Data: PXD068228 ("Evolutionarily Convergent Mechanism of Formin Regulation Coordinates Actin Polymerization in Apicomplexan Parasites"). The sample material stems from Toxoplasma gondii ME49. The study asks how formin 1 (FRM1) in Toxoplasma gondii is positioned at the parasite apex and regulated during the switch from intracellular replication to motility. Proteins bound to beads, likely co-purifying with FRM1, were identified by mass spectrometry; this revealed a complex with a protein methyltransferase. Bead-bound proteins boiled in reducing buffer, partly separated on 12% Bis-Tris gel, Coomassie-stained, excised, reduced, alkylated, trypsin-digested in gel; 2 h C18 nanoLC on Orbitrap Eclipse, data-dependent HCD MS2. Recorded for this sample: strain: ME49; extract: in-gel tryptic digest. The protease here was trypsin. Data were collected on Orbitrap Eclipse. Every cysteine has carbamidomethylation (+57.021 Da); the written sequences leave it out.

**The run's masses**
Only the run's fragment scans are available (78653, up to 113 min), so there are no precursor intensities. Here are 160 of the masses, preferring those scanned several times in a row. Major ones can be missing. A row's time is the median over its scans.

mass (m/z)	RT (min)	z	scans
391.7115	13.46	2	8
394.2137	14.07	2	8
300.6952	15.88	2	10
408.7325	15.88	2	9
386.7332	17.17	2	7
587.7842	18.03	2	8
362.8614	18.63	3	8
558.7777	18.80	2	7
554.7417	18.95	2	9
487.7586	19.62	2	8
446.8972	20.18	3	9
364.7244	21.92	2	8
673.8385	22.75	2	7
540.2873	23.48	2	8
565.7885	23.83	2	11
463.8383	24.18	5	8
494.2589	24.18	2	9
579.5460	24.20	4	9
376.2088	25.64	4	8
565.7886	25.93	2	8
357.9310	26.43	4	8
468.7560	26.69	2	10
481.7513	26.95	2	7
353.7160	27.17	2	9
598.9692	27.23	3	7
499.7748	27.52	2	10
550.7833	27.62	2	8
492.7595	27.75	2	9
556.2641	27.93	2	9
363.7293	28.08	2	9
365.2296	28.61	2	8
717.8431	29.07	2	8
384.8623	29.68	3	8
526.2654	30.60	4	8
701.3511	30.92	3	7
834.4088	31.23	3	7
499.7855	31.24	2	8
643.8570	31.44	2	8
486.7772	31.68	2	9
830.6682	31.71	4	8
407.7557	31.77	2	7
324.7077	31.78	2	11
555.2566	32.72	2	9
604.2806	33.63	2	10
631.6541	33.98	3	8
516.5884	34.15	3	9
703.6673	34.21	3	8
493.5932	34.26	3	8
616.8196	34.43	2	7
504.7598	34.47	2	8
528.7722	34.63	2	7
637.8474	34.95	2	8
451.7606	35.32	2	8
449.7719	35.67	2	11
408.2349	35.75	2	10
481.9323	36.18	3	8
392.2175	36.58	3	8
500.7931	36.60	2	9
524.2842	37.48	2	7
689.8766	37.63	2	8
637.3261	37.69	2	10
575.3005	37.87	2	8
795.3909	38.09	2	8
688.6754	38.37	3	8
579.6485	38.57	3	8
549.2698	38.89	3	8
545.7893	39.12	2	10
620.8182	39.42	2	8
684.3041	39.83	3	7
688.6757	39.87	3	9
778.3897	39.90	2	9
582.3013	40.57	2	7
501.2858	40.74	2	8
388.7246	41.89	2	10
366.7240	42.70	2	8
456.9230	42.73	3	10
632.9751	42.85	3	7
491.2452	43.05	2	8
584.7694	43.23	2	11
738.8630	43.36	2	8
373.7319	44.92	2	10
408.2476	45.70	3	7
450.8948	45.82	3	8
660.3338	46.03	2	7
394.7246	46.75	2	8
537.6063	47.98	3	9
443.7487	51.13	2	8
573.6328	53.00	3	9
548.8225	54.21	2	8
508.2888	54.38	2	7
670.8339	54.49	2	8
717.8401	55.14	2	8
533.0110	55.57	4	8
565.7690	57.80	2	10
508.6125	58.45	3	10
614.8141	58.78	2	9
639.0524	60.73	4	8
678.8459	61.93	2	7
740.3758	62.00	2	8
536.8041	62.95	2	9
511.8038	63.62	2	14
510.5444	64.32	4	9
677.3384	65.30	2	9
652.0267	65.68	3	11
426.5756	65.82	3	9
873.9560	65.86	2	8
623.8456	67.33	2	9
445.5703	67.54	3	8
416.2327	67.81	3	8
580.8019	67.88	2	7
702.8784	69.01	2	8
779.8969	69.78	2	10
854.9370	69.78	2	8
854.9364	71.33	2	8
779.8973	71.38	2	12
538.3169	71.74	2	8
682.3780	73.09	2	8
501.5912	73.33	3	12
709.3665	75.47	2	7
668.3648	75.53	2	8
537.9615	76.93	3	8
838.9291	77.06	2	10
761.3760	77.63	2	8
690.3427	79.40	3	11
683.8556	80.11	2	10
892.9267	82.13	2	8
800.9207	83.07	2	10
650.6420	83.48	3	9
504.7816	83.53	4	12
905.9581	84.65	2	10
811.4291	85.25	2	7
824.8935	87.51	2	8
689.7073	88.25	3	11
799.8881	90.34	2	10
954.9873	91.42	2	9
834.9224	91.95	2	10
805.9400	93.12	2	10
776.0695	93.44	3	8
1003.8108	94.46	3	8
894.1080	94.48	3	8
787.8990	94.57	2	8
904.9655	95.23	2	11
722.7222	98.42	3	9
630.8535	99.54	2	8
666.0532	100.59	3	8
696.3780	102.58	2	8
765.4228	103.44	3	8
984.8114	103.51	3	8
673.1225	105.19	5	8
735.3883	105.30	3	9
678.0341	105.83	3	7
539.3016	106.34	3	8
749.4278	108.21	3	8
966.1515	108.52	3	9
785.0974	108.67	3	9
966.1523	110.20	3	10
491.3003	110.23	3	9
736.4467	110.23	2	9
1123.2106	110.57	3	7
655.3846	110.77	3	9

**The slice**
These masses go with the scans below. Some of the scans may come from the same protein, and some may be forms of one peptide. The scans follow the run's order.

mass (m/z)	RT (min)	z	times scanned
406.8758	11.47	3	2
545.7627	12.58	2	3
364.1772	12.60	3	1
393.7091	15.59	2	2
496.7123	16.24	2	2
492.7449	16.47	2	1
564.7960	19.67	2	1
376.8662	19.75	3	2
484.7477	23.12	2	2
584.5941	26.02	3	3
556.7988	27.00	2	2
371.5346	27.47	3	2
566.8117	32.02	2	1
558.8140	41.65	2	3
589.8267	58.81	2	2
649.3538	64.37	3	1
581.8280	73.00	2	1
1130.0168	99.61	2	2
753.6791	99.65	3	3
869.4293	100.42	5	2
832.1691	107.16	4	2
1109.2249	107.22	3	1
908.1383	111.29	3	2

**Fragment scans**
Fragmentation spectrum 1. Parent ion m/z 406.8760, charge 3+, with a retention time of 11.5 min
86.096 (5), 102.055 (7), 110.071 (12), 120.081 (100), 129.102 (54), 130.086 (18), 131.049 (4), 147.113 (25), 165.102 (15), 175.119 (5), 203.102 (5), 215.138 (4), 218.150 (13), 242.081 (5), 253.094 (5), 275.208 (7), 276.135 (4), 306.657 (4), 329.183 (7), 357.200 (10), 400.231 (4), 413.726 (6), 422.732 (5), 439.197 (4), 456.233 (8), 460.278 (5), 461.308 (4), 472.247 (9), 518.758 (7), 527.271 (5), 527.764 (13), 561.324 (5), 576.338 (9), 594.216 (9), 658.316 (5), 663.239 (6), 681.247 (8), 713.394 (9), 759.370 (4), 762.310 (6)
What each peak is: y1 +K 147.11; y2 +K 275.21; y4 +SV 461.31; y5 +D 576.34; y6 +H 713.39; y6^2+ 357.20; y8^2+ +TE 472.25; b2 +FQ 276.14; y1-H2O 129.10; y1-NH3 130.09; y9-H2O^2+ 527.27; y9-NH3^2+ 527.76; int. HD 253.09; int. HDSV 439.20; imm(E) 102.06; imm(H) 110.07; imm(F) 120.08
Potential peptides:
1) FQTEHDSVKK (99%)
Source protein: Kinesin heavy chain, putative (TGME49_273560, A0A125YU28)

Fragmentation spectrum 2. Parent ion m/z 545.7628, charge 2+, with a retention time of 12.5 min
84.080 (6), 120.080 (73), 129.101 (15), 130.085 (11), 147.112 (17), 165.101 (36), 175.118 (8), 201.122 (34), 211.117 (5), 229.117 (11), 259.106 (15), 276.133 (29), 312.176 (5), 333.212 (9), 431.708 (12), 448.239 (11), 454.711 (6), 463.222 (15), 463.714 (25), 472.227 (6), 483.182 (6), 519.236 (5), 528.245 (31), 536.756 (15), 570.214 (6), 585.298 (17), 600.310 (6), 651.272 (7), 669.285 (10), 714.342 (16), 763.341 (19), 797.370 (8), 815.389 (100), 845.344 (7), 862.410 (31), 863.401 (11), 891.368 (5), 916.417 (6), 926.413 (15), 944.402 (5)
Relative to scan 1, the neutral mass is about 128.10 Da lighter. Recurring here: that scan's b2 and y1. Moved by the same mass: that scan's y4 to 333.21 (y3 here), y5 to 448.24 (y4 here), y6 to 585.30 (y5 here).
What each peak is: y1 +K 147.11; y3 +SV 333.21; y4 +D 448.24; y5 +H 585.30; y6 +E 714.34; y7 +T 815.39; y8^2+ +Q 472.23; b2 +FQ 276.13; b7 845.34; b8 +V 944.40; y1-H2O 129.10; y1-NH3 130.09; y7-H2O 797.37; y8-H2O^2+ 463.22; y8-NH3^2+ 463.71; b2-NH3 259.11; a8 916.42; precursor-H2O^2+ 536.76; int. TEHD 483.18; imm(K-NH3) 84.08; imm(F) 120.08
Potential peptides:
1) FQTEHDSVK (99%)
Source protein: Kinesin heavy chain, putative (TGME49_273560, A0A125YU28)

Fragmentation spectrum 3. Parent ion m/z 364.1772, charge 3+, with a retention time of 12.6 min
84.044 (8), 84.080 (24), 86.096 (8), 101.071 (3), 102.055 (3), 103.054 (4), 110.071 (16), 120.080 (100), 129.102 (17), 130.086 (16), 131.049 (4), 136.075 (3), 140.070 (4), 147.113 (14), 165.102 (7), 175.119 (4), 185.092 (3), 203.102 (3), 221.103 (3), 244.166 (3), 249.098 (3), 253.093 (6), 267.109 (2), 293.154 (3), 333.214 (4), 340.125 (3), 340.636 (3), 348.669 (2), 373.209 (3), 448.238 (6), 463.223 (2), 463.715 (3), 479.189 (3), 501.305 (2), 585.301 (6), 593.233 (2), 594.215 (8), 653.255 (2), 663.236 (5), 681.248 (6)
The same neutral mass as scan 2, in a different charge state and at about the same time. Recurring here: scan 2's y1, y3, y4 and y5.
What each peak is: y1 +K 147.11; y3 +SV 333.21; y4 +D 448.24; y5 +H 585.30; y5^2+ 293.15; y1-H2O 129.10; y1-NH3 130.09; y6-H2O^2+ 348.67; y8-H2O^2+ 463.22; y8-NH3^2+ 463.72; int. EH-H2O 249.10; int. HD 253.09; int. EH 267.11; int. HDS 340.13; imm(E-H2O) 84.04; imm(K-NH3) 84.08; imm(Q) 101.07; imm(E) 102.06; imm(H) 110.07; imm(F) 120.08
Potential peptides:
1) FQTEHDSVK (99%)
Source protein: Kinesin heavy chain, putative (TGME49_273560, A0A125YU28)

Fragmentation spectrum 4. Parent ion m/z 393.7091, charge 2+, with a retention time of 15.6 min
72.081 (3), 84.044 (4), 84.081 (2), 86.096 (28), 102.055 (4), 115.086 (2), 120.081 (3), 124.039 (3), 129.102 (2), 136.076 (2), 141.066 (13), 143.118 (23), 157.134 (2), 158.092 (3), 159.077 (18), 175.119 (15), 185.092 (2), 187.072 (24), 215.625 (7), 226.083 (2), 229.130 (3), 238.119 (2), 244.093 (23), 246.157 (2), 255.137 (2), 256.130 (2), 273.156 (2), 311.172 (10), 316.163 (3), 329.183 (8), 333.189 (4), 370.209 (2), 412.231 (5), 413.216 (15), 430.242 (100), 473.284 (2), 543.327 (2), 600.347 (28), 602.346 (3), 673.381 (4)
What each peak is: y1 +R 175.12; y2 +A 246.16; y3 +S 333.19; y4 +P 430.24; y4^2+ 215.63; y5 +I 543.33; y6 +G 600.35; b2 +GE 187.07; b3 +G 244.09; y1-NH3 158.09; y2-NH3 229.13; y3-NH3 316.16; y4-H2O 412.23; y4-NH3 413.22; b3-H2O 226.08; a2 159.08; int. PS 185.09; int. PSA-H2O 238.12; int. PSA 256.13; imm(E-H2O) 84.04; imm(L/I) 86.10; imm(E) 102.06
Potential peptides:
1) GEGIPSAR (99%)
Source protein: Kinesin heavy chain, putative (TGME49_273560, A0A125YU28)

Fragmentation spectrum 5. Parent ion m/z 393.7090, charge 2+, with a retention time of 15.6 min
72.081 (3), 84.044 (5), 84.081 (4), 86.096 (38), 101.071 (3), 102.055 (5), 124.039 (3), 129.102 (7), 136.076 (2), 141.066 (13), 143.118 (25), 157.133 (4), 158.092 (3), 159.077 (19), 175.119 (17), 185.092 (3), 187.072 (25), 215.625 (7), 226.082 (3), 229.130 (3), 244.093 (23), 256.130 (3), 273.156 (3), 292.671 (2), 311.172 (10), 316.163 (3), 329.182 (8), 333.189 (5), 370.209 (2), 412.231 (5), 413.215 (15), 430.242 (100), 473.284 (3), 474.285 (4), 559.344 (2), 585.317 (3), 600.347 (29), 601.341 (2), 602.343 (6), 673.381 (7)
The same precursor as scan 4 and at about the same time. The peaks in common include scan 4's b2, b3, y1, y3, y4, y4^2+ and y6.
What each peak is: y1 +R 175.12; y3 +SA 333.19; y4 +P 430.24; y4^2+ 215.63; y6 +GI 600.35; b2 +GE 187.07; b3 +G 244.09; y1-NH3 158.09; y2-NH3 229.13; y3-NH3 316.16; y4-H2O 412.23; y4-NH3 413.22; b3-H2O 226.08; a2 159.08; int. PS 185.09; int. PSA 256.13; imm(E-H2O) 84.04; imm(L/I) 86.10; imm(E) 102.06
Potential peptides:
1) GEGIPSAR (99%)
Source protein: Kinesin heavy chain, putative (TGME49_273560, A0A125YU28)

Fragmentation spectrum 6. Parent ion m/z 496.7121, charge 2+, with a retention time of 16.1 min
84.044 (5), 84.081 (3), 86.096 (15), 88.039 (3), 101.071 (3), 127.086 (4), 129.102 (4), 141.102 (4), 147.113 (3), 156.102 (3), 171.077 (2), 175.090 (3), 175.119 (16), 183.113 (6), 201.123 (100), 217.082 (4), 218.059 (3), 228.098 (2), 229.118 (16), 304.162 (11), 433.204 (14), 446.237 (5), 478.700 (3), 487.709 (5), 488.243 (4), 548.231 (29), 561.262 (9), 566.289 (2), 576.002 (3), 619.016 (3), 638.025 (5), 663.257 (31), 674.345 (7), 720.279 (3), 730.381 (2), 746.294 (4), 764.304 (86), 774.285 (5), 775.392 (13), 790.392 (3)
What each peak is: y1 +R 175.12; y2 +E 304.16; y3 +E 433.20; y4 +D 548.23; y5 +D 663.26; y6 +T 764.30; b2 +DL 229.12; y6-H2O 746.29; a1 88.04; a2 201.12; precursor-H2O^2+ 487.71; int. TD 217.08; imm(E-H2O) 84.04; imm(L/I) 86.10
Potential peptides:
1) DLTDDEER (99%)
Source protein: Kinesin heavy chain, putative (TGME49_273560, A0A125YU28)

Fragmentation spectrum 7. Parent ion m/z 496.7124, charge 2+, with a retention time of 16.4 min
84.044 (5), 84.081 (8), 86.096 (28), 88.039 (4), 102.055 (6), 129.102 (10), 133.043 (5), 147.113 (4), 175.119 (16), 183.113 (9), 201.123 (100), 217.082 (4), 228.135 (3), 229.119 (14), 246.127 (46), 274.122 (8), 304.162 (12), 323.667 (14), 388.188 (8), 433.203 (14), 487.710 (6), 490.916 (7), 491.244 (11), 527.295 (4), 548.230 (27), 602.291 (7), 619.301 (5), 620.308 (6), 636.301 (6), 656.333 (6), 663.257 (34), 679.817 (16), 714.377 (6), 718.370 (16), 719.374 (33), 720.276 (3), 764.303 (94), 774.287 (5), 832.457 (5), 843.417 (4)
The same precursor as scan 6 and at about the same time. Shared peaks include that scan's b2, y1, y2, y3, y4, y5 and y6.
What each peak is: y1 +R 175.12; y2 +E 304.16; y3 +E 433.20; y4 +D 548.23; y5 +D 663.26; y6 +T 764.30; b2 +DL 229.12; a1 88.04; a2 201.12; precursor-H2O^2+ 487.71; int. TD 217.08; imm(E-H2O) 84.04; imm(L/I) 86.10; imm(E) 102.06
Potential peptides:
1) DLTDDEER (99%)
Source protein: Kinesin heavy chain, putative (TGME49_273560, A0A125YU28)

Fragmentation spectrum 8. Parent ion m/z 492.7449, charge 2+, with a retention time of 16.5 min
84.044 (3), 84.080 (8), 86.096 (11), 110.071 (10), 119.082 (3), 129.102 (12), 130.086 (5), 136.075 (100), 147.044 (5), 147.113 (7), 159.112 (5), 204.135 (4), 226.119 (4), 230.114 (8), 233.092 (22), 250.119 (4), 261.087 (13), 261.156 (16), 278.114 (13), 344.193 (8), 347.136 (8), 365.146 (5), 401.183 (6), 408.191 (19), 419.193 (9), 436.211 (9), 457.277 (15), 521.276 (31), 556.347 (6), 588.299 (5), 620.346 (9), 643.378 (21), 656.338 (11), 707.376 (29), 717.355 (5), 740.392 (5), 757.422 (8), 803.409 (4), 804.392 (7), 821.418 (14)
What each peak is: y1 +K 147.11; y2 +N 261.16; y3 +M[+15.9949] 408.19; y4 +I 521.28; y5 +V 620.35; y6 +S 707.38; y7 +N 821.42; b2 +YN 278.11; b3 +S 365.15; y1-H2O 129.10; y1-NH3 130.09; y3-CH4SO 344.19; y4-CH4SO 457.28; y5-CH4SO 556.35; y6-CH4SO 643.38; y7-CH4SO 757.42; y7-H2O 803.41; y7-NH3 804.39; b2-NH3 261.09; b3-H2O 347.14; a2 250.12; imm(K-NH3) 84.08; imm(L/I) 86.10; imm(Y) 136.08
Potential peptides:
1) YNSVIM[+15.9949]NK (99%)
Source protein: Kinesin heavy chain, putative (TGME49_273560, A0A125YU28)

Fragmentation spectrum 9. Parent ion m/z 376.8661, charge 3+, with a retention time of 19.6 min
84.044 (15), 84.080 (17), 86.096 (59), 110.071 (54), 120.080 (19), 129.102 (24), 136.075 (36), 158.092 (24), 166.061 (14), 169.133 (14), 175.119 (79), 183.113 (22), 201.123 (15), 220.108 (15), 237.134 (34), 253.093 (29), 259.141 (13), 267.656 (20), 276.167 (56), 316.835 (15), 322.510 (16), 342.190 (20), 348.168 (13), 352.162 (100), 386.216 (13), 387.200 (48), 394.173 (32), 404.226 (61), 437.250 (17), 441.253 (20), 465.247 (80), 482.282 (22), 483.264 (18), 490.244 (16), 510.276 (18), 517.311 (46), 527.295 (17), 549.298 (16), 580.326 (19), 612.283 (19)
What each peak is: y1 +R 175.12; y2 +T 276.17; y3 +Q 404.23; y4 +L 517.31; b2 +VH 237.13; b3 +D 352.16; b4 +L 465.25; b5 +M[+15.9949] 612.28; y1-NH3 158.09; y2-NH3 259.14; y3-H2O 386.22; y3-NH3 387.20; a4 437.25; int. HD 253.09; imm(Q-NH3) 84.04; imm(L/I) 86.10; imm(H) 110.07
Potential peptides:
1) VHDLM[+15.9949]LQTR (99%)
Source protein: Kinesin heavy chain, putative (TGME49_273560, A0A125YU28)

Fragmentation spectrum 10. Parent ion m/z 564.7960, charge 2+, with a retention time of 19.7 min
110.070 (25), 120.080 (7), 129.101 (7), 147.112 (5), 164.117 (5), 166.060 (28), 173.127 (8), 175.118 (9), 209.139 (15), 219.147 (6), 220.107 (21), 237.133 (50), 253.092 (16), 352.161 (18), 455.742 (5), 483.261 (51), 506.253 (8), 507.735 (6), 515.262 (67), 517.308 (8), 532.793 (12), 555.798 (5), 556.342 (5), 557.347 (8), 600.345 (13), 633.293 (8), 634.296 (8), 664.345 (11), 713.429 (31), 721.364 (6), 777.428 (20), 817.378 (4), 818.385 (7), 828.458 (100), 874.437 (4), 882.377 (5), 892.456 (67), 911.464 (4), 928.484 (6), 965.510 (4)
Same neutral mass as scan 9, in a different charge state and at about the same time. The peaks in common include that scan's b2, b3, y1 and y4.
What each peak is: y1 +R 175.12; y4 +LQT 517.31; y5 +M[+15.9949] 664.35; y6 +L 777.43; y7 +D 892.46; y8^2+ +H 515.26; b2 +VH 237.13; b3 +D 352.16; y5-CH4SO 600.35; y6-CH4SO 713.43; y7-CH4SO 828.46; y7-H2O 874.44; y8-CH4SO 965.51; y8-CH4SO^2+ 483.26; y8-H2O^2+ 506.25; a2 209.14; precursor-CH4SO^2+ 532.79; int. HD 253.09; imm(H) 110.07
Potential peptides:
1) VHDLM[+15.9949]LQTR (99%)
Source protein: Kinesin heavy chain, putative (TGME49_273560, A0A125YU28)

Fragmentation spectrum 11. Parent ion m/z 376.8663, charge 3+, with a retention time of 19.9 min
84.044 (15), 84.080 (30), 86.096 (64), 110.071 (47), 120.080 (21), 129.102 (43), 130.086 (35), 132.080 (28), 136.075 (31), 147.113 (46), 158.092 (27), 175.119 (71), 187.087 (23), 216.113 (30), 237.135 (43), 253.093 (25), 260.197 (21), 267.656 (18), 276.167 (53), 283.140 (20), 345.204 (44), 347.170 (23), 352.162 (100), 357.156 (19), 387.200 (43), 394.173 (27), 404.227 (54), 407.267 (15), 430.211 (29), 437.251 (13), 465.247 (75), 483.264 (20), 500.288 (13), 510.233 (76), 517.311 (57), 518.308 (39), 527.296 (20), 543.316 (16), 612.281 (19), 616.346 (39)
The same neutral mass as scan 10, in a different charge state and at about the same time. The peaks in common include scan 10's b2, b3, y1 and y4.
What each peak is: y1 +R 175.12; y2 +T 276.17; y3 +Q 404.23; y4 +L 517.31; b2 +VH 237.14; b3 +D 352.16; b4 +L 465.25; b5 +M[+15.9949] 612.28; y1-NH3 158.09; y3-NH3 387.20; y4-NH3 500.29; a4 437.25; int. HD 253.09; imm(Q-NH3) 84.04; imm(L/I) 86.10; imm(H) 110.07
Potential peptides:
1) VHDLM[+15.9949]LQTR (99%)
Source protein: Kinesin heavy chain, putative (TGME49_273560, A0A125YU28)

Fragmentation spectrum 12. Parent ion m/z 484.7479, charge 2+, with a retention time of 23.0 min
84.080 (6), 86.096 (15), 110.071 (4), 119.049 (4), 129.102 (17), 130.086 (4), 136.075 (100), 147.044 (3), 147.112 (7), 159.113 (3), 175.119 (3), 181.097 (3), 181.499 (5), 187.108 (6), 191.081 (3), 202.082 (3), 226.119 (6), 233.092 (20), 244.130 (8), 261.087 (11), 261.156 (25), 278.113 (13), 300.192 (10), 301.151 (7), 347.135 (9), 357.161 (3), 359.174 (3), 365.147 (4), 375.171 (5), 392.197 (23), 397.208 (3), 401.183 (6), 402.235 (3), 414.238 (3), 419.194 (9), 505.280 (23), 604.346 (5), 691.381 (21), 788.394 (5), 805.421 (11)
Against scan 8, this peptide measures about 15.99 Da lighter. Shared peaks include scan 8's b2, b3, y1 and y2. Shifted by that mass: that scan's y3 to 392.20, y4 to 505.28, y5 to 604.35, y6 to 691.38, y7 to 805.42.
What each peak is: y1 +K 147.11; y2 +N 261.16; y3 +M 392.20; y4 +I 505.28; y5 +V 604.35; y6 +S 691.38; y7 +N 805.42; b2 +YN 278.11; b3 +S 365.15; y1-H2O 129.10; y1-NH3 130.09; y2-NH3 244.13; y3-NH3 375.17; y7-NH3 788.39; b2-NH3 261.09; b3-H2O 347.14; int. SV-CO 159.11; int. SV 187.11; int. NS 202.08; int. SVI 300.19; int. NSV 301.15; int. IMN 359.17; int. NSVI 414.24; imm(K-NH3) 84.08; imm(L/I) 86.10; imm(Y) 136.08
Potential peptides:
1) YNSVIMNK (99%)
Source protein: Kinesin heavy chain, putative (TGME49_273560, A0A125YU28)

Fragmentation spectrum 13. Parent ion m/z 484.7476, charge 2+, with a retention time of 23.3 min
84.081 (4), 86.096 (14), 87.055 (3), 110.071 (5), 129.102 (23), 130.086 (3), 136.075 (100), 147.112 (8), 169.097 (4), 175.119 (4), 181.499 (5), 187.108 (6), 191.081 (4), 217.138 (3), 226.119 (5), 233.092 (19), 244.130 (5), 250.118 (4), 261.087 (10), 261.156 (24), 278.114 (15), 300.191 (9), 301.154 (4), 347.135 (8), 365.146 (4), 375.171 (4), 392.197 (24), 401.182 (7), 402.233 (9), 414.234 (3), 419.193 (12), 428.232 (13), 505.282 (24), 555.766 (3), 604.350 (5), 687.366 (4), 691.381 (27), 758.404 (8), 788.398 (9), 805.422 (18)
Same precursor as scan 12 and at about the same time. Recurring here: scan 12's b3, y1, y2, y3, y4, y5, y6 and y7.
What each peak is: y1 +K 147.11; y2 +N 261.16; y3 +M 392.20; y4 +I 505.28; y5 +V 604.35; y6 +S 691.38; y7 +N 805.42; b2 +YN 278.11; b3 +S 365.15; y1-H2O 129.10; y1-NH3 130.09; y2-NH3 244.13; y3-NH3 375.17; y7-NH3 788.40; b2-NH3 261.09; b3-H2O 347.14; a2 250.12; int. SV-H2O 169.10; int. SV 187.11; int. SVI 300.19; int. NSV 301.15; int. NSVI 414.23; imm(K-NH3) 84.08; imm(L/I) 86.10; imm(N) 87.06; imm(Y) 136.08
Potential peptides:
1) YNSVIMNK (99%)
Source protein: Kinesin heavy chain, putative (TGME49_273560, A0A125YU28)

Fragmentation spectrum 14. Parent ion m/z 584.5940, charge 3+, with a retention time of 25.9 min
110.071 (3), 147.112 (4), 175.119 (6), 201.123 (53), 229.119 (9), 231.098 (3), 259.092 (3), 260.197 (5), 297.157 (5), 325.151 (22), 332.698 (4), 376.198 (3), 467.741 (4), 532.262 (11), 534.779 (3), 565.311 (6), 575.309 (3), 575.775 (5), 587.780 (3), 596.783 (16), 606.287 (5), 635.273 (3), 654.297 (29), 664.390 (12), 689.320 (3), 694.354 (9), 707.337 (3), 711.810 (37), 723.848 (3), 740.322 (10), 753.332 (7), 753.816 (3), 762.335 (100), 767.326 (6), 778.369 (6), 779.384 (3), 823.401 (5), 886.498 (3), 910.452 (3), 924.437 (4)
What each peak is: y1 +R 175.12; y3 +NS 376.20; y5 +TE 606.29; y6 +T 707.34; y7 +A 778.37; y8^2+ +R 467.74; y9^2+ +E 532.26; y10^2+ +E 596.78; y11^2+ +D 654.30; y12^2+ +D 711.81; y13^2+ +T 762.34; b2 +DL 229.12; y6-H2O 689.32; y10-H2O^2+ 587.78; y13-H2O^2+ 753.33; y13-NH3^2+ 753.82; a2 201.12; int. TE 231.10; int. EE 259.09
Potential peptides:
1) DLTDDEERATTENSR (99%)
Source protein: Kinesin heavy chain, putative (TGME49_273560, A0A125YU28)

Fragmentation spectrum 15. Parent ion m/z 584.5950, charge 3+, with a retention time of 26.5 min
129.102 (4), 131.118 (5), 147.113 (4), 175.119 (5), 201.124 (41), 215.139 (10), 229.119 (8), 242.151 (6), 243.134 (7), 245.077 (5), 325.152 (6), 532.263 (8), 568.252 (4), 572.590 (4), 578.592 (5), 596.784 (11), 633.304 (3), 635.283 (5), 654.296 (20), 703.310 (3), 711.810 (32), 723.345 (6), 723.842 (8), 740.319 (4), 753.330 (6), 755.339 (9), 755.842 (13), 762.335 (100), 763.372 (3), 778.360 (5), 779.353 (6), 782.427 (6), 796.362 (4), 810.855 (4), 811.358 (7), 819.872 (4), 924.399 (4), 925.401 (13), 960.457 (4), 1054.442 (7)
Same precursor as scan 14. Shared peaks include that scan's b2, y1, y9^2+, y10^2+, y11^2+, y12^2+ and y13^2+.
What each peak is: y1 +R 175.12; y9^2+ 532.26; y10^2+ +E 596.78; y11^2+ +D 654.30; y12^2+ +D 711.81; y13^2+ +T 762.34; b2 +DL 229.12; y13-H2O^2+ 753.33; a2 201.12; precursor-H2O^3+ 578.59; int. LT 215.14; int. DE 245.08
Potential peptides:
1) DLTDDEERATTENSR (99%)
Source protein: Kinesin heavy chain, putative (TGME49_273560, A0A125YU28)

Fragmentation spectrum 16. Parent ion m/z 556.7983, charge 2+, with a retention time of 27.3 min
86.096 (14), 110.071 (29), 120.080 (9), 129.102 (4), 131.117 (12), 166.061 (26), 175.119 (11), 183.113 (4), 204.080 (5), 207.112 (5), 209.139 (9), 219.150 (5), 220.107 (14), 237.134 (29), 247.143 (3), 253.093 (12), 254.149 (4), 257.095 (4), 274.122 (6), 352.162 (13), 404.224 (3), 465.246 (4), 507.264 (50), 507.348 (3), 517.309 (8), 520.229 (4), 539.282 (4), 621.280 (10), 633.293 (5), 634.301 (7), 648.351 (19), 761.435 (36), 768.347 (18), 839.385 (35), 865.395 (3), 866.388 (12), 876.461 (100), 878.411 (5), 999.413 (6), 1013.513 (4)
Against scan 9, the neutral mass is about 15.99 Da lighter. The peaks in common include that scan's b2, b3, b4, y1, y3 and y4.
What each peak is: y1 +R 175.12; y3 +QT 404.22; y4 +L 517.31; y5 +M 648.35; y6 +L 761.44; y7 +D 876.46; y8 +H 1013.51; y8^2+ 507.26; b2 +VH 237.13; b3 +D 352.16; b4 +L 465.25; a2 209.14; int. HD 253.09; imm(L/I) 86.10; imm(H) 110.07
Potential peptides:
1) VHDLMLQTR (99%)
Source protein: Kinesin heavy chain, putative (TGME49_273560, A0A125YU28)

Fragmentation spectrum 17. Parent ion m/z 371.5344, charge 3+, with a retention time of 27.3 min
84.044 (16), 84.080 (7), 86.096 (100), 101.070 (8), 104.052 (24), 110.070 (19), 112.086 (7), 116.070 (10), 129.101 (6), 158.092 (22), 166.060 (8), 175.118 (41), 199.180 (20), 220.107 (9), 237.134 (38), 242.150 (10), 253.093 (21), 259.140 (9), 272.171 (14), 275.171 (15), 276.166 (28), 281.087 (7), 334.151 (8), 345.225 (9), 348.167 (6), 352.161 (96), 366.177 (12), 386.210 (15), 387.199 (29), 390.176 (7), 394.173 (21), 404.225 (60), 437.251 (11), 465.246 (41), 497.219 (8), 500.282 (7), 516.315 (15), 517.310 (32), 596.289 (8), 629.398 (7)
Same neutral mass as scan 16, at another charge and at about the same time. The peaks in common include scan 16's b2, b3, b4, y1, y3 and y4.
What each peak is: y1 +R 175.12; y2 +T 276.17; y3 +Q 404.23; y4 +L 517.31; b2 +VH 237.13; b3 +D 352.16; b4 +L 465.25; b5 +M 596.29; y1-NH3 158.09; y2-NH3 259.14; y3-H2O 386.21; y3-NH3 387.20; y4-NH3 500.28; b3-H2O 334.15; a4 437.25; int. LQ 242.15; int. HD 253.09; int. HDL 366.18; int. HDLM 497.22; imm(Q-NH3) 84.04; imm(L/I) 86.10; imm(Q) 101.07; imm(M) 104.05; imm(H) 110.07; imm(R-NH3) 112.09
Potential peptides:
1) VHDLMLQTR (99%)
Source protein: Kinesin heavy chain, putative (TGME49_273560, A0A125YU28)

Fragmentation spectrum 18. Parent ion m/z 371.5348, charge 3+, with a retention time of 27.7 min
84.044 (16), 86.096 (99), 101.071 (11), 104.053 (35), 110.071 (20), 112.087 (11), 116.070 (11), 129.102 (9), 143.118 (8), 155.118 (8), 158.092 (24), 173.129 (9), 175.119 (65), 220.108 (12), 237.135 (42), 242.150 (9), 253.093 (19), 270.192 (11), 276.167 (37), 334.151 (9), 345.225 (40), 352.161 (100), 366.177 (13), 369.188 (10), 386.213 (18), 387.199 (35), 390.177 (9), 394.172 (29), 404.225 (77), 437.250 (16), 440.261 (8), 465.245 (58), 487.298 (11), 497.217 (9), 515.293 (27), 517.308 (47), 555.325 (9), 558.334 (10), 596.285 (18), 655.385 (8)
The same neutral mass as scan 16, at another charge and at about the same time. Recurring here: scan 16's b2, b3, b4, y1, y3 and y4.
What each peak is: y1 +R 175.12; y2 +T 276.17; y3 +Q 404.23; y4 +L 517.31; b2 +VH 237.14; b3 +D 352.16; b4 +L 465.25; b5 +M 596.29; y1-NH3 158.09; y3-H2O 386.21; y3-NH3 387.20; b3-H2O 334.15; a4 437.25; int. LQ 242.15; int. HD 253.09; int. HDL 366.18; int. HDLM 497.22; imm(Q-NH3) 84.04; imm(L/I) 86.10; imm(Q) 101.07; imm(M) 104.05; imm(H) 110.07; imm(R-NH3) 112.09
Potential peptides:
1) VHDLMLQTR (99%)
Source protein: Kinesin heavy chain, putative (TGME49_273560, A0A125YU28)

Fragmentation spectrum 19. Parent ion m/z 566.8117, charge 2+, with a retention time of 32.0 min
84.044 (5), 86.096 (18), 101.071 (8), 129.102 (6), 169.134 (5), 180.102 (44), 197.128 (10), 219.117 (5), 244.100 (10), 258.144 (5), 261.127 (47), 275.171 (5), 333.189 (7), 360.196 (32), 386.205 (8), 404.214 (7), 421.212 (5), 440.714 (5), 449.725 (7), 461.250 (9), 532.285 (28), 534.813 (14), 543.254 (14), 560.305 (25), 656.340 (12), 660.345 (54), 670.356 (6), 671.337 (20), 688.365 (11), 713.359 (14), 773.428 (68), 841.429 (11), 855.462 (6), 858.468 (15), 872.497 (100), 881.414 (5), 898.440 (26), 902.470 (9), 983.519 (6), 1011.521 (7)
What each peak is: y3 +ASR 333.19; y4 +Q 461.25; y5 +A 532.29; y6 +Q 660.35; y7 +L 773.43; y8 +V 872.50; b2 +LM[+15.9949] 261.13; b3 +V 360.20; b2-CH4SO 197.13; precursor-CH4SO^2+ 534.81; imm(Q-NH3) 84.04; imm(L/I) 86.10; imm(Q) 101.07
Potential peptides:
1) LM[+15.9949]VLQAQASR (99%)
Source protein: Kinesin heavy chain, putative (TGME49_273560, A0A125YU28)

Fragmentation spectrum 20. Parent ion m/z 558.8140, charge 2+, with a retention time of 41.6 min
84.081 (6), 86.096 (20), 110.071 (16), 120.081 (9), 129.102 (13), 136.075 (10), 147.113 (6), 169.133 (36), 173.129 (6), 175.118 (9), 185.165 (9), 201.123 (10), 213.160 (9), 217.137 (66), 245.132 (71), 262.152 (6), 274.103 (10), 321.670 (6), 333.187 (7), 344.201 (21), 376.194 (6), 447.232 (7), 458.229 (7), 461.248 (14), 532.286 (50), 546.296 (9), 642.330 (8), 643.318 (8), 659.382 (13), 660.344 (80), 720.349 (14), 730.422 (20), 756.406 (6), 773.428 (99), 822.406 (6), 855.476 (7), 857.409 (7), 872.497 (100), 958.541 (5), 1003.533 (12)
Against scan 19, the neutral mass is about 16.00 Da lighter. Shared peaks include scan 19's y3, y4, y5, y6, y7 and y8. Shifted by that mass: scan 19's b2 to 245.13, b3 to 344.20.
What each peak is: y1 +R 175.12; y2 +S 262.15; y3 +A 333.19; y4 +Q 461.25; y5 +A 532.29; y6 +Q 660.34; y7 +L 773.43; y8 +V 872.50; y9 +M 1003.53; b2 +LM 245.13; b3 +V 344.20; b8 855.48; y6-H2O 642.33; y6-NH3 643.32; y6-H2O^2+ 321.67; y7-NH3 756.41; a2 217.14; int. VL-CO 185.17; int. VL 213.16; imm(L/I) 86.10
Potential peptides:
1) LMVLQAQASR (99%)
Source protein: Kinesin heavy chain, putative (TGME49_273560, A0A125YU28)

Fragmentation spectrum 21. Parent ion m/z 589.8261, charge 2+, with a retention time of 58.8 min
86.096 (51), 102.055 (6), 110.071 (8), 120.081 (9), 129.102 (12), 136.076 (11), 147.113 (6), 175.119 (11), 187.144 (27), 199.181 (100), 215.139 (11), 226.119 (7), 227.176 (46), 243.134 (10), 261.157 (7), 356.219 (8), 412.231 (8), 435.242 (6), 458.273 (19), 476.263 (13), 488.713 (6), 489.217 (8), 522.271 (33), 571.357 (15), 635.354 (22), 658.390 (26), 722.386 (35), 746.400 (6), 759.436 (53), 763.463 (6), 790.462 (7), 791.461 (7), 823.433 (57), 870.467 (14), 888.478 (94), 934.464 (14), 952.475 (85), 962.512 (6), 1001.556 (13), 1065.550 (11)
What each peak is: y1 +R 175.12; y3 +IM[+15.9949] 435.24; y4 +S 522.27; y5 +L 635.35; y6 +S 722.39; y7 +T 823.43; y8 +E 952.48; b2 +LL 227.18; b3 +E 356.22; y4-CH4SO 458.27; y5-CH4SO 571.36; y6-CH4SO 658.39; y7-CH4SO 759.44; y8-CH4SO 888.48; y8-H2O 934.46; y9-CH4SO 1001.56; a2 199.18; int. LE-CO 215.14; int. LE 243.13; imm(L/I) 86.10; imm(E) 102.06
Potential peptides:
1) LLETSLSIM[+15.9949]R (99%)
Source protein: Kinesin heavy chain, putative (TGME49_273560, A0A125YU28)

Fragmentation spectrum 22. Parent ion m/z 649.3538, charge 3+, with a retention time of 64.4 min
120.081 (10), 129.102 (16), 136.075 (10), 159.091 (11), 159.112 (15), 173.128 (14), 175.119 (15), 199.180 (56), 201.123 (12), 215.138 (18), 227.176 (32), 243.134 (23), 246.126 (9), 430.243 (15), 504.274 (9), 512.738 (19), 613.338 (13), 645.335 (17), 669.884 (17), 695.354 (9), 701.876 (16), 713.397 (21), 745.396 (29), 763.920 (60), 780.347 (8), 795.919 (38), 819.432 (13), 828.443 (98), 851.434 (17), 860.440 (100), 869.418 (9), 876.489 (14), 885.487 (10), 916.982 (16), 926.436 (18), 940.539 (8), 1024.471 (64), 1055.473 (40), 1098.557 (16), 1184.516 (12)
What each peak is: y1 +R 175.12; y4 +PSA 430.24; y12^2+ 645.34; y13^2+ +L 701.88; y14^2+ +S 745.40; y15^2+ +T 795.92; y16^2+ +E 860.44; y17^2+ +L 916.98; b2 +LL 227.18; y12-CH4SO^2+ 613.34; y13-CH4SO^2+ 669.88; y14-CH4SO^2+ 713.40; y15-CH4SO^2+ 763.92; y16-CH4SO^2+ 828.44; y16-H2O^2+ 851.43; b9-CH4SO 940.54; a2 199.18
Potential peptides:
1) LLETSLSIM[+15.9949]RGEGIPSAR (90%)
Source protein: Kinesin heavy chain, putative (TGME49_273560, A0A125YU28)

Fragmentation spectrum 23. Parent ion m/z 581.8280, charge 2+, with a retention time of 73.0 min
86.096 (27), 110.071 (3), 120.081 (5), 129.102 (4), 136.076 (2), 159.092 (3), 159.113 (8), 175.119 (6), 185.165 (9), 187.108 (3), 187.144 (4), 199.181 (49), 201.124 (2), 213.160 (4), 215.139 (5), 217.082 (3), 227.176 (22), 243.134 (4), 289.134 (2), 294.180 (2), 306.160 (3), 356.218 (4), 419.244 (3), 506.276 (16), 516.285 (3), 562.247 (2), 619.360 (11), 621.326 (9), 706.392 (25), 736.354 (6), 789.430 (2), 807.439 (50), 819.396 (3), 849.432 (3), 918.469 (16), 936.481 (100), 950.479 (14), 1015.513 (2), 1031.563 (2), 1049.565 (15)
Against scan 21, this peptide measures about 16.00 Da lighter. Shared peaks include scan 21's b2, b3 and y1. Shifted by that mass: that scan's y3 to 419.24, y4 to 506.28, y5 to 619.36, y6 to 706.39, y7 to 807.44.
What each peak is: y1 +R 175.12; y2 +M 306.16; y3 +I 419.24; y4 +S 506.28; y5 +L 619.36; y6 +S 706.39; y7 +T 807.44; y8 +E 936.48; y9 +L 1049.57; b2 +LL 227.18; b3 +E 356.22; y2-NH3 289.13; y7-H2O 789.43; y8-H2O 918.47; y9-H2O 1031.56; y9-H2O^2+ 516.29; a2 199.18; int. SL 201.12; int. LE-CO 215.14; int. LE 243.13; imm(L/I) 86.10
Potential peptides:
1) LLETSLSIMR (99%)
Source protein: Kinesin heavy chain, putative (TGME49_273560, A0A125YU28)

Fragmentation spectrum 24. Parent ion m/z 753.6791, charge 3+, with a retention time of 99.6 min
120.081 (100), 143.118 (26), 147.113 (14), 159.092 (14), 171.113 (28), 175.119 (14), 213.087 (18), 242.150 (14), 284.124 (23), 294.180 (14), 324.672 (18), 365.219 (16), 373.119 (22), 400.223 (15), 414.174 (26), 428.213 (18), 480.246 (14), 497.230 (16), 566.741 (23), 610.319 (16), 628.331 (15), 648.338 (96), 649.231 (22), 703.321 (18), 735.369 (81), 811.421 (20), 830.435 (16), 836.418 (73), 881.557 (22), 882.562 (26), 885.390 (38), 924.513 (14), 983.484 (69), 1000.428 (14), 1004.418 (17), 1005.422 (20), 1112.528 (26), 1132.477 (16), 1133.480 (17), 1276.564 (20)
What each peak is: y1 +K 147.11; y2 +F 294.18; y3 +A 365.22; y4 +D 480.25; y6 +PA 648.34; y6^2+ 324.67; y7 +S 735.37; y8 +T 836.42; y9 +F 983.48; y10 +E 1112.53; b2 +GL 171.11; b3 +A 242.15; b5 +GE 428.21; b7 +LS 628.33; b12 1276.56; b7-H2O 610.32; a2 143.12; a5 400.22; int. PD 213.09; int. PAD 284.12; int. PDC 373.12; int. PDCFE 649.23; imm(F) 120.08
Potential peptides:
1) GLAGELSPDCFEFTSPADAFK (99%)
Source protein: Kinesin heavy chain, putative (TGME49_273560, A0A125YU28)

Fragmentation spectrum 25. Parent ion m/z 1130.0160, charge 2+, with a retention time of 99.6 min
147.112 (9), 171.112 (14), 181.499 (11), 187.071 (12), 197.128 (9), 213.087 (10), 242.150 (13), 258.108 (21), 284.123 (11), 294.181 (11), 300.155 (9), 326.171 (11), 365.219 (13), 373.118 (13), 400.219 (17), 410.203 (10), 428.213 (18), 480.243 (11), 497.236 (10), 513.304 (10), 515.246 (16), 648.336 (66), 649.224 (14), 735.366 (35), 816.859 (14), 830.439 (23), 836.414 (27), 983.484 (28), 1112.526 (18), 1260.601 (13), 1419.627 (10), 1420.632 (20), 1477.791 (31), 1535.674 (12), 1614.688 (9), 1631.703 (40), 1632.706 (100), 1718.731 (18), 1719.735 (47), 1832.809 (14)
The same neutral mass as scan 24, in a different charge state and at about the same time. Shared peaks include scan 24's y2, y3, y4, y6, y7, y8, y9 and y10.
What each peak is: y1 +K 147.11; y2 +F 294.18; y3 +A 365.22; y4 +D 480.24; y6 +PA 648.34; y7 +S 735.37; y8 +T 836.41; y9 +F 983.48; y10 +E 1112.53; y12 +CF 1419.63; y14 +PD 1631.70; y15 +S 1718.73; b2 +GL 171.11; b3 +A 242.15; b5 +GE 428.21; y14-NH3 1614.69; b5-H2O 410.20; a5 400.22; int. GE 187.07; int. PD 213.09; int. AGE 258.11; int. PAD 284.12; int. GEL 300.16; int. PDC 373.12; int. PDCFE 649.22
Potential peptides:
1) GLAGELSPDCFEFTSPADAFK (99%)
Source protein: Kinesin heavy chain, putative (TGME49_273560, A0A125YU28)

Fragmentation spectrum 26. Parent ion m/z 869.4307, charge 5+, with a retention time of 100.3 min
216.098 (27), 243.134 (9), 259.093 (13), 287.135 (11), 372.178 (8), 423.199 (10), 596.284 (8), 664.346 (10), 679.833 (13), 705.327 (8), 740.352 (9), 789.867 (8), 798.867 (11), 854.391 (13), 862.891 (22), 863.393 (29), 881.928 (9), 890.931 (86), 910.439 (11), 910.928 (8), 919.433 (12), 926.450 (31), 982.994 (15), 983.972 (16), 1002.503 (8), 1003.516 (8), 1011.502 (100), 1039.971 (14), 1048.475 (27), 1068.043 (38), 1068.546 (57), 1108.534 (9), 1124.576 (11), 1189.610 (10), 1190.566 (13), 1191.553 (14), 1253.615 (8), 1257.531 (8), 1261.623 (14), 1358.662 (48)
What each peak is: y7 705.33; y13 1358.66; y13^2+ 679.83; y17^2+ 890.93; y18^2+ +A 926.45; y19^2+ +L 982.99; y20^2+ +G 1011.50; y21^2+ +L 1068.04; y22^2+ +I 1124.58; b2 +TN 216.10; b3 +A 287.14; b11 1257.53; b14^2+ +PLE 798.87; b15^2+ +Q 862.89; b16^2+ +I 919.43; b18^2+ +EE 1048.48; y17-H2O^2+ 881.93; y20-H2O^2+ 1002.50; b16-NH3^2+ 910.93; b18-NH3^2+ 1039.97; int. LE 243.13; int. EE 259.09; int. IEE 372.18; int. PSTH 423.20; b15^2+ iso1 863.39; y21^2+ iso1 1068.55
Potential peptides:
1) TNASENPEEREPLEQIEEILGLAPSTHPPKETTGPTMDGK (90%)
Source protein: Kinesin heavy chain, putative (TGME49_273560, A0A125YU28)

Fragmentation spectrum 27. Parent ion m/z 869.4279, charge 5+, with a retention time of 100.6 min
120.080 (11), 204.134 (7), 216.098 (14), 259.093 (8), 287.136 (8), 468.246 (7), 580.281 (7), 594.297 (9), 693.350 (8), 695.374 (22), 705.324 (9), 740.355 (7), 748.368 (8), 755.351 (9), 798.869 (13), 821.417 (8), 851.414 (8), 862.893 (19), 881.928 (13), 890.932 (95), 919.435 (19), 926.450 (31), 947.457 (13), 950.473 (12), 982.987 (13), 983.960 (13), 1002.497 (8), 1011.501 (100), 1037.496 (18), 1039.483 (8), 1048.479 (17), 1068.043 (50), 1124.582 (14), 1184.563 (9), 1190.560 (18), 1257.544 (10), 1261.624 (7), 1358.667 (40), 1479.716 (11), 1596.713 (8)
Same precursor as scan 26 and at about the same time. Recurring here: scan 26's y7, y13, y17^2+, y18^2+, y19^2+, y20^2+, y21^2+ and y22^2+.
What each peak is: y2 +GK 204.13; y7 705.32; y12 1261.62; y13 +P 1358.67; y14^2+ +H 748.37; y17^2+ +PST 890.93; y17^3+ 594.30; y18^2+ +A 926.45; y19^2+ +L 982.99; y20^2+ +G 1011.50; y21^2+ +L 1068.04; y22^2+ +I 1124.58; b2 +TN 216.10; b3 +A 287.14; b11 1257.54; b14 +PLE 1596.71; b14^2+ 798.87; b15^2+ +Q 862.89; b16^2+ +I 919.44; b17^2+ +E 983.96; b18^2+ +E 1048.48; y17-H2O^2+ 881.93; y20-H2O^2+ 1002.50; b18-H2O^2+ 1039.48; int. EE 259.09; int. PLEQ 468.25
Potential peptides:
1) TNASENPEEREPLEQIEEILGLAPSTHPPKETTGPTMDGK (90%)
Source protein: Kinesin heavy chain, putative (TGME49_273560, A0A125YU28)

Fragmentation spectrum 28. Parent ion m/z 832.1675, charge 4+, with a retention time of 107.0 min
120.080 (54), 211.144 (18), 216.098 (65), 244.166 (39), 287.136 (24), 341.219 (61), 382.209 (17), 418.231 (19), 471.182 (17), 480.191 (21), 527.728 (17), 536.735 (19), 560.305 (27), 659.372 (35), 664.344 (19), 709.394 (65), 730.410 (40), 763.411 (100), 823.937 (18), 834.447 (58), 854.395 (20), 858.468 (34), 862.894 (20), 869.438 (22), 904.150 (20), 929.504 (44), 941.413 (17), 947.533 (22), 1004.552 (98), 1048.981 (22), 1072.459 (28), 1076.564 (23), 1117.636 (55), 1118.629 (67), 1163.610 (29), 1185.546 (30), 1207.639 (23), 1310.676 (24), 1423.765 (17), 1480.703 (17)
Against scan 27, this peptide measures about 1017.46 Da lighter. The peaks in common include that scan's b2, b3 and b15^2+. Moved by the same mass, divided by the ion's charge: that scan's y12 to 244.17 (y2 here), y17^2+ to 382.21 (y7^2+ here).
What each peak is: y2 +PK 244.17; y3 +P 341.22; y7 763.41; y7^2+ 382.21; y8 +A 834.45; y9 +L 947.53; y10 +G 1004.55; y11 +L 1117.64; b2 +TN 216.10; b3 +A 287.14; b15^2+ 862.89; int. PL 211.14
Potential peptides:
1) TNASENPEEREPLEQIEEILGLAPSTHPPK (90%)
Source protein: Kinesin heavy chain, putative (TGME49_273560, A0A125YU28)
Likely co-fragmented peptide: EGIHCNM[+15.9949]TLLFSFAQAVAAAEAK/3 at m/z 832.41, with y4 418.23; y6 560.31; y7 659.37; y8 730.41; y9 858.47; y10 929.50; b9 1072.46; y12 1163.61; b10 1185.55; y13 1310.68; y14 1423.77

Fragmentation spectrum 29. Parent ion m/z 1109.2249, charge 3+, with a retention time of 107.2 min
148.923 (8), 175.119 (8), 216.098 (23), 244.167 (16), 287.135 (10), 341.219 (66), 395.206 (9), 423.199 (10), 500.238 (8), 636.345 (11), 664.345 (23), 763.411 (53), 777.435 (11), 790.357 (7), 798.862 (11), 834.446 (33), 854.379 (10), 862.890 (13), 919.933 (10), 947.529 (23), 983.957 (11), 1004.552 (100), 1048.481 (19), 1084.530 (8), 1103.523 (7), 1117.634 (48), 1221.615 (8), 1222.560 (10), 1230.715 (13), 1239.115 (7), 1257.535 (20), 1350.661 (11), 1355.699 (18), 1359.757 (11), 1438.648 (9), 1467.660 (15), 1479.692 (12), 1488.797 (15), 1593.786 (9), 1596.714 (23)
The same neutral mass as scan 28, in a different charge state and at about the same time. Recurring here: scan 28's b15^2+, y2, y3, y7, y8, y9, y10 and y11.
What each peak is: y2 +PK 244.17; y3 +P 341.22; y7 763.41; y8 +A 834.45; y9 +L 947.53; y10 +G 1004.55; y11 +L 1117.63; y12 +I 1230.72; y13 +E 1359.76; y14 +E 1488.80; b2 +TN 216.10; b3 +A 287.14; b11 1257.54; b13 +PL 1467.66; b14 +E 1596.71; b14^2+ 798.86; b15^2+ +Q 862.89; b17^2+ +IE 983.96; b18^2+ +E 1048.48; b14-NH3^2+ 790.36; b15-NH3^2+ 854.38; int. PSTH 423.20; int. EQIE 500.24
Potential peptides:
1) TNASENPEEREPLEQIEEILGLAPSTHPPK (99%)
Source protein: Kinesin heavy chain, putative (TGME49_273560, A0A125YU28)

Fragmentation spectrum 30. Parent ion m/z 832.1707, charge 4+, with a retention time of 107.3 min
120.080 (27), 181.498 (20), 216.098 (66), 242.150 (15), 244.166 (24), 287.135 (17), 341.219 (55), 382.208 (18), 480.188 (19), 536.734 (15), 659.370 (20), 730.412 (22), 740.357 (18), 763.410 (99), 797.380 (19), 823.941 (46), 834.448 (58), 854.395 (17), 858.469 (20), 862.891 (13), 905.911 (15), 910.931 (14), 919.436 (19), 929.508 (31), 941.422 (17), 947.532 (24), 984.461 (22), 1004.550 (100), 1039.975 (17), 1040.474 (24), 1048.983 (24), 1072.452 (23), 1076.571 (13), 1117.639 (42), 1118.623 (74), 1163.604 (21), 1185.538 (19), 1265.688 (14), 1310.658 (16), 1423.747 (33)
Same neutral mass as scan 29, in a different charge state and at about the same time. Shared peaks include scan 29's b15^2+, y2, y3, y7, y8, y9, y10 and y11.
What each peak is: y2 +PK 244.17; y3 +P 341.22; y7 763.41; y7^2+ 382.21; y8 +A 834.45; y9 +L 947.53; y10 +G 1004.55; y11 +L 1117.64; b2 +TN 216.10; b3 +A 287.14; b15^2+ 862.89; b16^2+ +I 919.44; int. QI 242.15
Potential peptides:
1) TNASENPEEREPLEQIEEILGLAPSTHPPK (90%)
Source protein: Kinesin heavy chain, putative (TGME49_273560, A0A125YU28)
Likely co-fragmented peptide: EGIHCNM[+15.9949]TLLFSFAQAVAAAEAK/3 at m/z 832.41, with y7 659.37; y8 730.41; y9 858.47; y10 929.51; b9 1072.45; y11 1076.57; y12 1163.60; b10 1185.54

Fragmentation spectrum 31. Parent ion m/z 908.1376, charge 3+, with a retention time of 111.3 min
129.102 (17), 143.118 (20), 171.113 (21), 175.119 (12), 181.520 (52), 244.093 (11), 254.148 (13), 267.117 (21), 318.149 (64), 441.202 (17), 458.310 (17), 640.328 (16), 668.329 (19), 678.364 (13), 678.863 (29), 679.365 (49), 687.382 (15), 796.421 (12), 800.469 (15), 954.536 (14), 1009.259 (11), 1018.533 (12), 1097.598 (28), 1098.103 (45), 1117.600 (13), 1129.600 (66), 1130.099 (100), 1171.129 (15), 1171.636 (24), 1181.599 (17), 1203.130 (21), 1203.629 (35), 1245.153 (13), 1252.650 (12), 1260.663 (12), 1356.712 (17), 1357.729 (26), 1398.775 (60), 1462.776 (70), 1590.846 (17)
What each peak is: y1 +R 175.12; y4 +VLA 458.31; y6 +ND 687.38; y7 +L 800.47; y9 +AM[+15.9949] 1018.53; y10 +Y 1181.60; y11 +A 1252.65; y13 +PL 1462.78; y14 +K 1590.85; y20^2+ 1129.60; y21^2+ +F 1203.13; b2 +GL 171.11; b3 +M[+15.9949] 318.15; y9-CH4SO 954.54; y10-CH4SO 1117.60; y13-CH4SO 1398.78; y20-CH4SO^2+ 1097.60; y21-CH4SO^2+ 1171.13; b3-CH4SO 254.15; a2 143.12; int. PDID 441.20; int. PDIDQV 668.33; y20-CH4SO^2+ iso1 1098.10; y20^2+ iso1 1130.10; y21-CH4SO^2+ iso1 1171.64; y21^2+ iso1 1203.63
Potential peptides:
1) GLM[+15.9949]FPDIDQVKPLAYAM[+15.9949]LNDVLAR (99%)
Source protein: Kinesin heavy chain, putative (TGME49_273560, A0A125YU28)

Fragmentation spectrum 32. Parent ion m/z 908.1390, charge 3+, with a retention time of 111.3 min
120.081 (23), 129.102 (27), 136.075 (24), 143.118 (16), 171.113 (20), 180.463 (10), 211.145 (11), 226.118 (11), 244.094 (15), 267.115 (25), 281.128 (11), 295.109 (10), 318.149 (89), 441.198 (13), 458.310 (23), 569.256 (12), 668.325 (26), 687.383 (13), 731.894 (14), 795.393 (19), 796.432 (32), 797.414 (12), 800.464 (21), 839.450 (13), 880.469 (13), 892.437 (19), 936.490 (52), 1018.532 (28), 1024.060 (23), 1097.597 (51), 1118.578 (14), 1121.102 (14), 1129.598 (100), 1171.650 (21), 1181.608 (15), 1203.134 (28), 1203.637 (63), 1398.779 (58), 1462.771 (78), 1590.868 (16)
Same precursor as scan 31 and at about the same time. Shared peaks include that scan's y6, y7, y9, y10, y13, y14, y20^2+ and y21^2+.
What each peak is: y4 458.31; y6 +ND 687.38; y7 +L 800.46; y9 +AM[+15.9949] 1018.53; y10 +Y 1181.61; y13 +PLA 1462.77; y13^2+ 731.89; y14 +K 1590.87; y20^2+ 1129.60; y21^2+ +F 1203.13; b2 +GL 171.11; b3 +M[+15.9949] 318.15; y13-CH4SO 1398.78; y20-CH4SO^2+ 1097.60; a2 143.12; int. PL 211.15; int. DQ 244.09; int. M[+15.9949]F-CO 267.12; int. M[+15.9949]F 295.11; int. PDID 441.20; int. PDIDQ 569.26; int. PDIDQV 668.33; imm(F) 120.08; imm(Y) 136.08; y21^2+ iso1 1203.64
Potential peptides:
1) GLM[+15.9949]FPDIDQVKPLAYAM[+15.9949]LNDVLAR (90%)
Source protein: Kinesin heavy chain, putative (TGME49_273560, A0A125YU28)

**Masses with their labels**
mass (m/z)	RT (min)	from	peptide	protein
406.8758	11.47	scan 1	FQTEHDSVKK	Kinesin heavy chain, putative (A0A125YU28)
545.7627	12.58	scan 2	FQTEHDSVK	Kinesin heavy chain, putative (A0A125YU28)
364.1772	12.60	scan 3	FQTEHDSVK	Kinesin heavy chain, putative (A0A125YU28)
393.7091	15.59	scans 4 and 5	GEGIPSAR	Kinesin heavy chain, putative (A0A125YU28)
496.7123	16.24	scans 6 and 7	DLTDDEER	Kinesin heavy chain, putative (A0A125YU28)
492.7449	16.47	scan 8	YNSVIM[+15.9949]NK	Kinesin heavy chain, putative (A0A125YU28)
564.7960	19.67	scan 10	VHDLM[+15.9949]LQTR	Kinesin heavy chain, putative (A0A125YU28)
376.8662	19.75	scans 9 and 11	VHDLM[+15.9949]LQTR	Kinesin heavy chain, putative (A0A125YU28)
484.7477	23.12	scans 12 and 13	YNSVIMNK	Kinesin heavy chain, putative (A0A125YU28)
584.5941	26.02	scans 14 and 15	DLTDDEERATTENSR	Kinesin heavy chain, putative (A0A125YU28)
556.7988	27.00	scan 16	VHDLMLQTR	Kinesin heavy chain, putative (A0A125YU28)
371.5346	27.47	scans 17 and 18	VHDLMLQTR	Kinesin heavy chain, putative (A0A125YU28)
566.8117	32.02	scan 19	LM[+15.9949]VLQAQASR	Kinesin heavy chain, putative (A0A125YU28)
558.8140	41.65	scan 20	LMVLQAQASR	Kinesin heavy chain, putative (A0A125YU28)
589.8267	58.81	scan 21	LLETSLSIM[+15.9949]R	Kinesin heavy chain, putative (A0A125YU28)
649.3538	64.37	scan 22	LLETSLSIM[+15.9949]RGEGIPSAR	Kinesin heavy chain, putative (A0A125YU28)
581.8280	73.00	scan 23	LLETSLSIMR	Kinesin heavy chain, putative (A0A125YU28)
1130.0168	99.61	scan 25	GLAGELSPDCFEFTSPADAFK	Kinesin heavy chain, putative (A0A125YU28)
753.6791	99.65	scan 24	GLAGELSPDCFEFTSPADAFK	Kinesin heavy chain, putative (A0A125YU28)
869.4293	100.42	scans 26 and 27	TNASENPEEREPLEQIEEILGLAPSTHPPKETTGPTMDGK	Kinesin heavy chain, putative (A0A125YU28)
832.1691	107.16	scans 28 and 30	TNASENPEEREPLEQIEEILGLAPSTHPPK	Kinesin heavy chain, putative (A0A125YU28)
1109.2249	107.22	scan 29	TNASENPEEREPLEQIEEILGLAPSTHPPK	Kinesin heavy chain, putative (A0A125YU28)
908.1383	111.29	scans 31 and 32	GLM[+15.9949]FPDIDQVKPLAYAM[+15.9949]LNDVLAR	Kinesin heavy chain, putative (A0A125YU28)

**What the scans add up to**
- Scans 1, 2, 3, 4, 5, 6, 7, 8, 9, 10, 11, 12, 13, 14, 15, 16, 17, 18, 19, 20, 21, 22, 23, 24, 25, 26, 27, 28, 29, 30, 31 and 32: 14 peptides of Kinesin heavy chain, putative (TGME49_273560, A0A125YU28). These scans cover residues 894-903, 908-924 and 1001-1128 of its 1641 residues.